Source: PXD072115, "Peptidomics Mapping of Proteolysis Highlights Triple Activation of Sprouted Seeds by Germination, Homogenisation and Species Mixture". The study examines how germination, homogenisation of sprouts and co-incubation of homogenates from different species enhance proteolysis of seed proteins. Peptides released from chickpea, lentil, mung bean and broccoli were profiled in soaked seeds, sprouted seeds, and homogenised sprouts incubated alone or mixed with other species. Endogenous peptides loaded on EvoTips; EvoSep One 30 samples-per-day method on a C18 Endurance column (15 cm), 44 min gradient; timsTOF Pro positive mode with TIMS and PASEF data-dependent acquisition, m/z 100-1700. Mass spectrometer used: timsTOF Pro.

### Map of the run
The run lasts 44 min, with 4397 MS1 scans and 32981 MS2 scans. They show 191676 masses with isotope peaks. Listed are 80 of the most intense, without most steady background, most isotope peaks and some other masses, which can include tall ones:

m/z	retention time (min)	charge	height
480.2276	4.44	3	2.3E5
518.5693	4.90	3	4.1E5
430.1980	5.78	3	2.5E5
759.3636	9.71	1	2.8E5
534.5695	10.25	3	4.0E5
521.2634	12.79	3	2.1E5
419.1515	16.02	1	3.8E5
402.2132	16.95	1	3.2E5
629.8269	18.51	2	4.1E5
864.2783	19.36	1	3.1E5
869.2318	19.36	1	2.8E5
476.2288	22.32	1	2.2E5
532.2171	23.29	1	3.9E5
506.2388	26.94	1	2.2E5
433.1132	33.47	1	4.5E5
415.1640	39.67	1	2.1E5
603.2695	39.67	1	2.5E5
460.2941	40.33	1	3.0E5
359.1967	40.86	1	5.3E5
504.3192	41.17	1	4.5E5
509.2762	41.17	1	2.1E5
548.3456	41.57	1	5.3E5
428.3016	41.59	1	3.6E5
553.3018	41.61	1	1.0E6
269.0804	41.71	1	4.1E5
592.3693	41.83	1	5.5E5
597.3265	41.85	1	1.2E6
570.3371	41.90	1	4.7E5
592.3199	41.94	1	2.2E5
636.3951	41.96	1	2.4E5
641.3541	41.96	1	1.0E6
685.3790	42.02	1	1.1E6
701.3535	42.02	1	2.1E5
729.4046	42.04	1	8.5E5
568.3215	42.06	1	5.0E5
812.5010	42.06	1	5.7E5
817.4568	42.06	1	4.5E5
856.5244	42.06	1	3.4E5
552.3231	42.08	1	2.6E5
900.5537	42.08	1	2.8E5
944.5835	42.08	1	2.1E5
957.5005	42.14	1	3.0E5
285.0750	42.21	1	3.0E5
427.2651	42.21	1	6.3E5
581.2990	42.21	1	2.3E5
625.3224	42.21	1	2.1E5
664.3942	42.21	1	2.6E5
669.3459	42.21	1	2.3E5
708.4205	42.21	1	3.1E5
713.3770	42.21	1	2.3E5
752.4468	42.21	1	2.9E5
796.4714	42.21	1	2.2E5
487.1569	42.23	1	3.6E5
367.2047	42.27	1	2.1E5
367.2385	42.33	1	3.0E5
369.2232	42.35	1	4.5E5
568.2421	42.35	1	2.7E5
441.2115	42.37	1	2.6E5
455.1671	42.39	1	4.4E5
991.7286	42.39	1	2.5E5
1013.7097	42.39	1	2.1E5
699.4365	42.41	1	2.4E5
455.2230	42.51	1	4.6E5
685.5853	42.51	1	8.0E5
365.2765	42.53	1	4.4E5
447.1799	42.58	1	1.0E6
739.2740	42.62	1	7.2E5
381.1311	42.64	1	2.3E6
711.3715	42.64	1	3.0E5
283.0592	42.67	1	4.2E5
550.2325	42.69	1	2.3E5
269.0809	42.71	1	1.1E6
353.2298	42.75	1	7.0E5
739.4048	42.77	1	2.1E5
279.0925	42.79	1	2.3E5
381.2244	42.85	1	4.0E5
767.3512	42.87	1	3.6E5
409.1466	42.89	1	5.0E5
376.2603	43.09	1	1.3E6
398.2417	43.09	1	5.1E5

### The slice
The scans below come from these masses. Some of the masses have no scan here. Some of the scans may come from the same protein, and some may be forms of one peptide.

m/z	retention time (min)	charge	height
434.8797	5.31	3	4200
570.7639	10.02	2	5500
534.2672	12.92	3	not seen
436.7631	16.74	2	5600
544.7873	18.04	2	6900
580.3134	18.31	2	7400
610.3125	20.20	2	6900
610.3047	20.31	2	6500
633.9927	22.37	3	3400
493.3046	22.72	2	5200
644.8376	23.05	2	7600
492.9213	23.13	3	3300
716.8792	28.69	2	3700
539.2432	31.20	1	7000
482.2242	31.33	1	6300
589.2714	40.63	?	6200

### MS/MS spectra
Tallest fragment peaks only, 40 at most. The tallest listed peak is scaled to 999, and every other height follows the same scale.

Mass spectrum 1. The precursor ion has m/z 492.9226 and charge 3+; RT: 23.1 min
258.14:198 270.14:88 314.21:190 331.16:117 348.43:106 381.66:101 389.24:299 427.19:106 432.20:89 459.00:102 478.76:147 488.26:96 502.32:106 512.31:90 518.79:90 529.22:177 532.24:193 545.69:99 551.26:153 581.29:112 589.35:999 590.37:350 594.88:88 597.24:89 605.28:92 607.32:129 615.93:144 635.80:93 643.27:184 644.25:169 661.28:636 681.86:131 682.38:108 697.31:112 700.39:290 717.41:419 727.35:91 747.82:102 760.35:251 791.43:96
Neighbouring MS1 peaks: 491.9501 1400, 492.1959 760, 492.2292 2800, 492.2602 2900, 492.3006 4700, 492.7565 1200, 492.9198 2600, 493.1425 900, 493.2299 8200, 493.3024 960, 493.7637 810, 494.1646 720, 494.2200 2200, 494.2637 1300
Best hit: NSKDSEVQSLLEK - confident, 99%
From: Myosin-9 isoform X1 (LOC101513296, A0A3Q7YFX4)
Peak labels:
ion	m/z
y3	389.24
y4	502.32
y5	589.35
y6	717.41
y12(2+)	681.86
b5	532.24
b6	661.28
b7	760.35
y2-H2O	258.14
y6-NH3	700.39
b6-H2O	643.27
b6-NH3	644.25
int SLL	314.21
int SKD	331.16

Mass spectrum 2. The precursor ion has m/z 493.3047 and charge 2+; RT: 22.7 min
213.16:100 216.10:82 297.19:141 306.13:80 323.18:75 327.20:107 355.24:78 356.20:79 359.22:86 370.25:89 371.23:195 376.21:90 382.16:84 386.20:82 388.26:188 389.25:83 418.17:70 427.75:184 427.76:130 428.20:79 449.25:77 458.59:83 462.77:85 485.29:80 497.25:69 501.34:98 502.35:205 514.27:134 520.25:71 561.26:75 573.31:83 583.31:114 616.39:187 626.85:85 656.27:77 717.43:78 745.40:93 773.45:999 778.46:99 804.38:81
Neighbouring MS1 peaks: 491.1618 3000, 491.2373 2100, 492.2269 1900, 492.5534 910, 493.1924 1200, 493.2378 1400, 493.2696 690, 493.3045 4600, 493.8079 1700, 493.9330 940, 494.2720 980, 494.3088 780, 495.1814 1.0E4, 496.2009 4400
Best hit: LVGTNIQLK - confident, 99%
From: Myosin-9 isoform X1 (LOC101513296, A0A3Q7YFX4)
Peak labels:
ion	m/z
y3	388.26
y4	501.34
y7	773.45
b2	213.16
b4	371.23
int IQL	355.24
int NIQ	356.20
int GTNI	386.20

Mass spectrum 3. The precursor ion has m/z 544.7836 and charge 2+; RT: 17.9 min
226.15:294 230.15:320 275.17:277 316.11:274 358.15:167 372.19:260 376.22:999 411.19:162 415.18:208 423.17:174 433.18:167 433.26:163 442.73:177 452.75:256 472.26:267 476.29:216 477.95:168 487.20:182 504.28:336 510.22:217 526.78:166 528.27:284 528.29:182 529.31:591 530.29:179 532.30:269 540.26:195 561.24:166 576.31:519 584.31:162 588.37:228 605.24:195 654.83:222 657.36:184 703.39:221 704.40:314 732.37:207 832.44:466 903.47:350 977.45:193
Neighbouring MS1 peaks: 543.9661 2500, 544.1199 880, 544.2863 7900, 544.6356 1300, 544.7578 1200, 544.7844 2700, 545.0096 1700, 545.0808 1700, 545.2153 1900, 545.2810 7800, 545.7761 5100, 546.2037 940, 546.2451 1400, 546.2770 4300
Best hit: NAAEDLVTKQ - confident, 99%
From: Myosin-9 isoform X1 (LOC101513296, A0A3Q7YFX4)
Peak labels:
ion	m/z
y2	275.17
y3	376.22
y5	588.37
y6	703.39
y7	832.44
y8	903.47
int AED	316.11

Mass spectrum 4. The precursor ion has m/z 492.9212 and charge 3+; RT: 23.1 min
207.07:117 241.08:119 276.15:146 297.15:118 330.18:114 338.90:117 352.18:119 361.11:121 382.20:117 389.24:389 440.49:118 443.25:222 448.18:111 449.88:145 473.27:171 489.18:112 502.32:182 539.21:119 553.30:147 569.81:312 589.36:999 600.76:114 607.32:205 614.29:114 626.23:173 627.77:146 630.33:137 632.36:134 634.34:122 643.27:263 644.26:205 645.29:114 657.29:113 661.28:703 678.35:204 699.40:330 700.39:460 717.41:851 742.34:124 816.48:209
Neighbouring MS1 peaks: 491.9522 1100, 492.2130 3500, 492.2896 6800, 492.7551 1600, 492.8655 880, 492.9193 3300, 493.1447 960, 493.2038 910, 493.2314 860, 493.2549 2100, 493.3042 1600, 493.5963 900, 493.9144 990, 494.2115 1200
The same precursor as scan 1 and at about the same time. Shared peaks include scan 1's b6, y3, y4, y5 and y6.
Best hit: NSKDSEVQSLLEK - confident, 99%
From: Myosin-9 isoform X1 (LOC101513296, A0A3Q7YFX4)
Peak labels:
ion	m/z
y2	276.15
y3	389.24
y4	502.32
y5	589.36
y6	717.41
y7	816.48
y8(2+)	473.27
b3	330.18
b6	661.28
y6-H2O	699.40
y6-NH3	700.39
b6-H2O	643.27
b6-NH3	644.26
b7-H2O	742.34
int SLLE	443.25

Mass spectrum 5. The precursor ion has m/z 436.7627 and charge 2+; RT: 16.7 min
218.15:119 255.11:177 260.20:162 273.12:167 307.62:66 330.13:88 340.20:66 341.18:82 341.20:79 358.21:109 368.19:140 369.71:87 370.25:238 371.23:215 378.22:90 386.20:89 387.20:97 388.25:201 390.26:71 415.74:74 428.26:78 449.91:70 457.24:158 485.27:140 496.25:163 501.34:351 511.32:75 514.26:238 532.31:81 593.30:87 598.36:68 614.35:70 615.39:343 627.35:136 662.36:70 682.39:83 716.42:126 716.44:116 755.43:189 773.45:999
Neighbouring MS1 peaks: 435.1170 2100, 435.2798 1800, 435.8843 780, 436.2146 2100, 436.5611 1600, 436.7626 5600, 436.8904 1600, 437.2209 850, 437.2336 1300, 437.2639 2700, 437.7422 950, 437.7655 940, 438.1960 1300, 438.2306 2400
Against scan 2, the neutral mass is about 113.08 Da lighter. Shared peaks include scan 2's y3, y4 and y7.
Best hit: VGTNIQLK - confident, 99%
From: Myosin-9 isoform X1 (LOC101513296, A0A3Q7YFX4)
Peak labels:
ion	m/z
y2	260.20
y3	388.25
y4	501.34
y5	615.39
y6	716.44
y7	773.45
b5	485.27
y3-H2O	370.25
y3-NH3	371.23
y5-NH3	598.36
y7-H2O	755.43
y7-H2O(2+)	378.22
precursor-NH3(2+)	428.26

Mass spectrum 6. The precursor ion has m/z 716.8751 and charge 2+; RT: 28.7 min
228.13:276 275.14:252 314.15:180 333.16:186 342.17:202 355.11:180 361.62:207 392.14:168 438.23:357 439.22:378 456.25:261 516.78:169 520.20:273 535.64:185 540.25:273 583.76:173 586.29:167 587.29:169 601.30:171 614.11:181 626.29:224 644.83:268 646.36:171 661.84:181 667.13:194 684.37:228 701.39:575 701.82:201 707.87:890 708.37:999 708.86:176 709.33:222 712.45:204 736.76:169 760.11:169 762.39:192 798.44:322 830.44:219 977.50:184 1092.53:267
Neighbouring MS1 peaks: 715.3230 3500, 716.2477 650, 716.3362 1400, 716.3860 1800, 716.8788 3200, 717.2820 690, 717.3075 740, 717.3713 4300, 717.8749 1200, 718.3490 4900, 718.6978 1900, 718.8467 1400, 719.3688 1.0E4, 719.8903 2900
Best hit: QVIDFEQKLQQG - fairly confident, 90%
From: Myosin-9 isoform X1 (LOC101513296, A0A3Q7YFX4)
Peak labels:
ion	m/z
y6	701.39
y7	830.44
y8	977.50
y9	1092.53
b2	228.13
b4	456.25
y6-NH3	684.37
b4-H2O	438.23
b4-NH3	439.22
b5-NH3	586.29
precursor-H2O(2+)	707.87
int DFE	392.14
precursor-H2O(2+) iso1	708.37

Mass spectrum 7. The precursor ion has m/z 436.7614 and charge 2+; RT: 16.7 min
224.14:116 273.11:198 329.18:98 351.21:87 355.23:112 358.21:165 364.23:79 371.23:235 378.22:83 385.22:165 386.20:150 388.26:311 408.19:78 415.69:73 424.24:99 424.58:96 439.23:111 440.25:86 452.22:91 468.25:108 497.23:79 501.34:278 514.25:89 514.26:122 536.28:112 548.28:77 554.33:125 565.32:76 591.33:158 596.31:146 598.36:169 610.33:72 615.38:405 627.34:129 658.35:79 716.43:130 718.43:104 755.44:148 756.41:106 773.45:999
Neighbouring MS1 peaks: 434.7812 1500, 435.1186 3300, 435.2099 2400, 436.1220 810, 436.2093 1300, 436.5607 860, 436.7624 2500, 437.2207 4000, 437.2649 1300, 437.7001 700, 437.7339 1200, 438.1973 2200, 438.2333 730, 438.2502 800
Same precursor as scan 5 and at about the same time. The peaks in common include that scan's y3, y4, y5, y6 and y7.
Best hit: VGTNIQLK - confident, 99%
From: Myosin-9 isoform X1 (LOC101513296, A0A3Q7YFX4)
Peak labels:
ion	m/z
y3	388.26
y4	501.34
y5	615.38
y6	716.43
y7	773.45
y3-NH3	371.23
y7-H2O	755.44
y7-H2O(2+)	378.22
b6-NH3	596.31
int TNI	329.18
int GTNI	386.20

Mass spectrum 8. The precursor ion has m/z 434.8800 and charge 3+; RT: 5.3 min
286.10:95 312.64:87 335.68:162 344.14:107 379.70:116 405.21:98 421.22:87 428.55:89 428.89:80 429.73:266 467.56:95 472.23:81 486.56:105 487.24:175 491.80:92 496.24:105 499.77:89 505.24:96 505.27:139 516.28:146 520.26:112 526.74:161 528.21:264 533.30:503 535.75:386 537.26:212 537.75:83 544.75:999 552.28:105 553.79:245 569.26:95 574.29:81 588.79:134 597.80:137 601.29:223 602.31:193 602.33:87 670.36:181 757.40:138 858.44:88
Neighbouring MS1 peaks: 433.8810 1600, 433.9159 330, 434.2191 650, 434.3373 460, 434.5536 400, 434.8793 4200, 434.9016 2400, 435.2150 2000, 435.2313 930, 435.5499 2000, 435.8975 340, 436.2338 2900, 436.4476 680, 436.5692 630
Best hit: TLDDTSHKTER - confident, 99%
From: Myosin-9 isoform X1 (LOC101513296, A0A3Q7YFX4)
Peak labels:
ion	m/z
y3	405.21
y4	533.30
y5	670.36
y5(2+)	335.68
y6	757.40
y7	858.44
y7(2+)	429.73
y8(2+)	487.24
y9(2+)	544.75
y10(2+)	601.29
y4-NH3	516.28
y9-H2O(2+)	535.75

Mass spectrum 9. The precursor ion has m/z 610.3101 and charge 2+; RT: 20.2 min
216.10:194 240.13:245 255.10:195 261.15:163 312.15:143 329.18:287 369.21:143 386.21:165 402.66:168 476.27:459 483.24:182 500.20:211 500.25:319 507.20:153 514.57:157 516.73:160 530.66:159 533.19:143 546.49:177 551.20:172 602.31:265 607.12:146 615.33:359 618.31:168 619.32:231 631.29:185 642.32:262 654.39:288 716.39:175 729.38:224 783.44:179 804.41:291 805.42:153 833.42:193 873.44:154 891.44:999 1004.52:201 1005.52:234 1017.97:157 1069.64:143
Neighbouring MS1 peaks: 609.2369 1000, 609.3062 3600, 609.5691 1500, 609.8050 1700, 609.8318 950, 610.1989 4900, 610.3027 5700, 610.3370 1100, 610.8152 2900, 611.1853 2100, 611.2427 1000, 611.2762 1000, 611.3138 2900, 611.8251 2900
Best hit: SQISSVIDEKN - confident, 99%
From: Myosin-9 isoform X1 (LOC101513296, A0A3Q7YFX4)
Peak labels:
ion	m/z
y2	261.15
y5	618.31
y7	804.41
y8	891.44
y9	1004.52
b2	216.10
b3	329.18
b6	602.31
b3-NH3	312.15
y9 iso1	1005.52

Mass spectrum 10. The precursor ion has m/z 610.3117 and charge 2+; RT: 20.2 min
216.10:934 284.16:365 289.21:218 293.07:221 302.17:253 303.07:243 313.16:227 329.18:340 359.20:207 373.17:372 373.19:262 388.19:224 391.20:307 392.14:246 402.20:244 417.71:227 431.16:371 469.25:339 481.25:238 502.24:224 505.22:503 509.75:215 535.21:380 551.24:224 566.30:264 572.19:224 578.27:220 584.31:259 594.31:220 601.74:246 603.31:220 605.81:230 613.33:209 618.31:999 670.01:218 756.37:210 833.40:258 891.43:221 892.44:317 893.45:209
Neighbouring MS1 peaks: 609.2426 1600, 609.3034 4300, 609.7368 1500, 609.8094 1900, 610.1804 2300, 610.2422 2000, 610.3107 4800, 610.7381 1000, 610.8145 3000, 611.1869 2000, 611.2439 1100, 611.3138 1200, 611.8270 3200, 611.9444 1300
Same precursor as scan 9 and at about the same time. Shared peaks include that scan's b2, b3, y5 and y8.
Best hit: SQISSVIDEKN - confident, 99%
From: Myosin-9 isoform X1 (LOC101513296, A0A3Q7YFX4)
Peak labels:
ion	m/z
y4	505.22
y5	618.31
y6(2+)	359.20
y8	891.43
b2	216.10
b3	329.18
y3-NH3	373.17
b6-H2O	584.31

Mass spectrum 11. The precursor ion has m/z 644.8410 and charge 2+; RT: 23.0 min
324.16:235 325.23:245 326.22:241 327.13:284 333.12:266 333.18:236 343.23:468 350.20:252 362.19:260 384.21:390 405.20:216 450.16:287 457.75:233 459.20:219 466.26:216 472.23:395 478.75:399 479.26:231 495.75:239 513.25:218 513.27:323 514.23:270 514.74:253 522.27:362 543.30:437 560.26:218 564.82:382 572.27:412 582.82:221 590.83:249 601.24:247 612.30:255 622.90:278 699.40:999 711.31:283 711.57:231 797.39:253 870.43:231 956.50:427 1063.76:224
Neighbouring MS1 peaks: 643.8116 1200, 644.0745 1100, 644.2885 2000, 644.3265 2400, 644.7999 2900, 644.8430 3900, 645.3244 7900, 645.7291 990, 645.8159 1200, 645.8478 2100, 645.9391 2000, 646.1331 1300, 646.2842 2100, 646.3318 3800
Best hit: TKINELQESLN - tentative, 55%
From: Myosin-9 isoform X1 (LOC101513296, A0A3Q7YFX4), if the peptide is right
Peak labels:
ion	m/z
y3	333.18
b3	343.23
b6	699.40
b6(2+)	350.20
b8	956.50
b8(2+)	478.75
b9(2+)	522.27
y5-H2O	572.27
b3-H2O	325.23
b9-H2O(2+)	513.27

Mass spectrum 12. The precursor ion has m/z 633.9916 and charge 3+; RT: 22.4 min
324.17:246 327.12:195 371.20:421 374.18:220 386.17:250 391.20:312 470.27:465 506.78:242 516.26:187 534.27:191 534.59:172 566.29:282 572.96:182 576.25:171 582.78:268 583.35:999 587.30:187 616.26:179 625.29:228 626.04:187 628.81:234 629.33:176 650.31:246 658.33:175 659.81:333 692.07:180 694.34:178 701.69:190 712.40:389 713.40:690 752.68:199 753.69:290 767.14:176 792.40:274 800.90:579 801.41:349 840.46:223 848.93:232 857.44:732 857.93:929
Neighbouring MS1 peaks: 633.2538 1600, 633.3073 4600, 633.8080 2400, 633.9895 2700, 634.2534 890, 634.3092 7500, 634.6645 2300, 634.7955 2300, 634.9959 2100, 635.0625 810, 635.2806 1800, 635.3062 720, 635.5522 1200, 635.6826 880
Best hit: SVLSEKEDTAQELVSHK - confident, 99%
From: Myosin-9 isoform X1 (LOC101513296, A0A3Q7YFX4)
Peak labels:
ion	m/z
y3	371.20
y4	470.27
y5	583.35
y6	712.40
y7	840.46
y9(2+)	506.78
y11(2+)	628.81
y14(2+)	800.90
y15(2+)	857.44
b5	516.26
y15-NH3(2+)	848.93
b12-H2O(2+)	650.31
y15(2+) iso1	857.93

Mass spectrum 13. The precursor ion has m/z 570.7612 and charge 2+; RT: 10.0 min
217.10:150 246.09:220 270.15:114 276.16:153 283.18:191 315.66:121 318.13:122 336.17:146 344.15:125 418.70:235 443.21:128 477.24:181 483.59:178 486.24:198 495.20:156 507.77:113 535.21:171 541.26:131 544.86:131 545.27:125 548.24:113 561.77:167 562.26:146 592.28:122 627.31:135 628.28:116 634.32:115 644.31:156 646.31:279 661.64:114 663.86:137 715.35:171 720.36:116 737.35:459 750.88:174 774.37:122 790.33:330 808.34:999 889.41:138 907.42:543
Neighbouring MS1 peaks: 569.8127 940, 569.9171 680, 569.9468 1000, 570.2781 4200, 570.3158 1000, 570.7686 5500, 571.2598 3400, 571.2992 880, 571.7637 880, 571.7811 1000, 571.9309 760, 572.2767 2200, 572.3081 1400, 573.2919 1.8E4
Best hit: FNSKDSEVQS - leaning, 70%
From: Myosin-9 isoform X1 (LOC101513296, A0A3Q7YFX4), if the peptide is right
Peak labels:
ion	m/z
b4	477.24
b5	592.28
b7	808.34
b8	907.42
y7-H2O	774.37
b7-H2O	790.33
b8-H2O	889.41
precursor-H2O(2+)	561.77
precursor-NH3(2+)	562.26

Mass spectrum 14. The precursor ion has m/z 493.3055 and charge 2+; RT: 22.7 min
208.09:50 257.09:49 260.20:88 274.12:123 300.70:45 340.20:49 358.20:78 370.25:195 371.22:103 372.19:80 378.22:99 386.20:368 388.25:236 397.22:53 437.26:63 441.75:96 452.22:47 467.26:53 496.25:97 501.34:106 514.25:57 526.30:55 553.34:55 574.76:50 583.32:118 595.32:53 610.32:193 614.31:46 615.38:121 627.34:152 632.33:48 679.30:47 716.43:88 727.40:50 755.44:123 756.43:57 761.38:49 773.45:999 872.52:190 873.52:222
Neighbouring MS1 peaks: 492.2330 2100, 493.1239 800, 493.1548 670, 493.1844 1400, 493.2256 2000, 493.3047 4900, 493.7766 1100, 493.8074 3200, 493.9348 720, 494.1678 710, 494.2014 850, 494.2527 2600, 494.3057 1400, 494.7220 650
The same precursor as scan 2 and at about the same time. Shared peaks include that scan's b4, y3, y4 and y7.
Best hit: LVGTNIQLK - confident, 99%
From: Myosin-9 isoform X1 (LOC101513296, A0A3Q7YFX4)
Peak labels:
ion	m/z
y2	260.20
y3	388.25
y4	501.34
y5	615.38
y6	716.43
y7	773.45
y8	872.52
b4	371.22
y3-H2O	370.25
y7-H2O	755.44
y7-NH3	756.43
y7-H2O(2+)	378.22
b5-H2O	467.26
int VGTN	372.19
int GTNI	386.20

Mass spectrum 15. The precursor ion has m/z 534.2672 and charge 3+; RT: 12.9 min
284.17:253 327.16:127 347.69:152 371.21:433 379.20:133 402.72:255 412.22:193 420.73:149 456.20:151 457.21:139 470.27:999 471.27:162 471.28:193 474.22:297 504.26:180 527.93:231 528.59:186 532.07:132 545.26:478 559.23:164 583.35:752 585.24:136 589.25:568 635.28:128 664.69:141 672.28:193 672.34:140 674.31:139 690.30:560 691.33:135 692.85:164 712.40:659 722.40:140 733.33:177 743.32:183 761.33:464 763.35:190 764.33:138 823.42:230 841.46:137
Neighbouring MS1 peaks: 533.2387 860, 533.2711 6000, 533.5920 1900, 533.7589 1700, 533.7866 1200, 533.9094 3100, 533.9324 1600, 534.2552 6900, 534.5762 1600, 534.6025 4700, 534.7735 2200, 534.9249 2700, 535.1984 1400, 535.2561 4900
Against scan 12, the neutral mass is about 299.17 Da lighter. The peaks in common include scan 12's y3, y4, y5 and y6.
Best hit: SEKEDTAQELVSHK - confident, 99%
From: Myosin-9 isoform X1 (LOC101513296, A0A3Q7YFX4)
Peak labels:
ion	m/z
y2	284.17
y3	371.21
y4	470.27
y5	583.35
y6	712.40
y7(2+)	420.73
y12(2+)	692.85
b4	474.22
b5	589.25
b6	690.30
b7	761.33
y6-H2O(2+)	347.69
y7-NH3	823.42
y7-NH3(2+)	412.22
b3-H2O	327.16
b4-H2O	456.20
b6-H2O	672.28
b7-H2O	743.32
a7	733.33
precursor-NH3(3+)	528.59

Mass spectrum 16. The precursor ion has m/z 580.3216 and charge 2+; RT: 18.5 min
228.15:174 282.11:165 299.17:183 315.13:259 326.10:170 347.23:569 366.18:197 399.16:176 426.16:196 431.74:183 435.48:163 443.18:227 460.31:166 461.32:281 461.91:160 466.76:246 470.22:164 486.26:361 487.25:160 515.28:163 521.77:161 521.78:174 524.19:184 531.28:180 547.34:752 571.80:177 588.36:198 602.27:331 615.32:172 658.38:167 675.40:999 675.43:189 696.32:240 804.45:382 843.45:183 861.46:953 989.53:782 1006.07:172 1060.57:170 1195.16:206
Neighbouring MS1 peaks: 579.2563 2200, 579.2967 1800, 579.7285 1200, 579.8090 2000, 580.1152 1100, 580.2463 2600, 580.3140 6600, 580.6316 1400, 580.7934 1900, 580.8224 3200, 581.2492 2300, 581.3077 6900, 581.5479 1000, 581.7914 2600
Best hit: VAGAGEQSLSLK - confident, 99%
From: Myosin-9 isoform X1 (LOC101513296, A0A3Q7YFX4)
Peak labels:
ion	m/z
y3	347.23
y4	460.31
y5	547.34
y6	675.40
y7	804.45
y8	861.46
y9(2+)	466.76
y10	989.53
y11	1060.57
b4	299.17
y6-NH3	658.38
y8-H2O	843.45
y10-H2O(2+)	486.26
y11-H2O(2+)	521.78
precursor-NH3(2+)	571.80
int GEQ	315.13

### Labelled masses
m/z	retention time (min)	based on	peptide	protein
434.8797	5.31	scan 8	TLDDTSHKTER	Myosin-9 isoform X1 (A0A3Q7YFX4)
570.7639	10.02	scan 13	FNSKDSEVQS (uncertain)	Myosin-9 isoform X1 (A0A3Q7YFX4), if the peptide is right
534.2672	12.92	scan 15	SEKEDTAQELVSHK	Myosin-9 isoform X1 (A0A3Q7YFX4)
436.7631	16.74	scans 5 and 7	VGTNIQLK	Myosin-9 isoform X1 (A0A3Q7YFX4)
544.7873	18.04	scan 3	NAAEDLVTKQ	Myosin-9 isoform X1 (A0A3Q7YFX4)
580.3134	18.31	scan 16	VAGAGEQSLSLK	Myosin-9 isoform X1 (A0A3Q7YFX4)
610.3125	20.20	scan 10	SQISSVIDEKN	Myosin-9 isoform X1 (A0A3Q7YFX4)
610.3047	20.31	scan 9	SQISSVIDEKN	Myosin-9 isoform X1 (A0A3Q7YFX4)
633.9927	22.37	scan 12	SVLSEKEDTAQELVSHK	Myosin-9 isoform X1 (A0A3Q7YFX4)
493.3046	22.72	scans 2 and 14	LVGTNIQLK	Myosin-9 isoform X1 (A0A3Q7YFX4)
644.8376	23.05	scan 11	TKINELQESLN (uncertain)	Myosin-9 isoform X1 (A0A3Q7YFX4), if the peptide is right
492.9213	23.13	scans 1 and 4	NSKDSEVQSLLEK	Myosin-9 isoform X1 (A0A3Q7YFX4)
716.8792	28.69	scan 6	QVIDFEQKLQQG	Myosin-9 isoform X1 (A0A3Q7YFX4)
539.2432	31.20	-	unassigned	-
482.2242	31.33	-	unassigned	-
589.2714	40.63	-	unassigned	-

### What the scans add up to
- Scans 1, 2, 3, 4, 5, 6, 7, 8, 9, 10, 12, 14, 15 and 16: 10 peptides of Myosin-9 isoform X1 (LOC101513296, A0A3Q7YFX4). These scans cover residues 63-73, 808-820, 828-839, 880-888, 900-916, 1071-1080, 1089-1099 and 1259-1270 of its 1357 residues. Scans 11 and 13 may belong here too.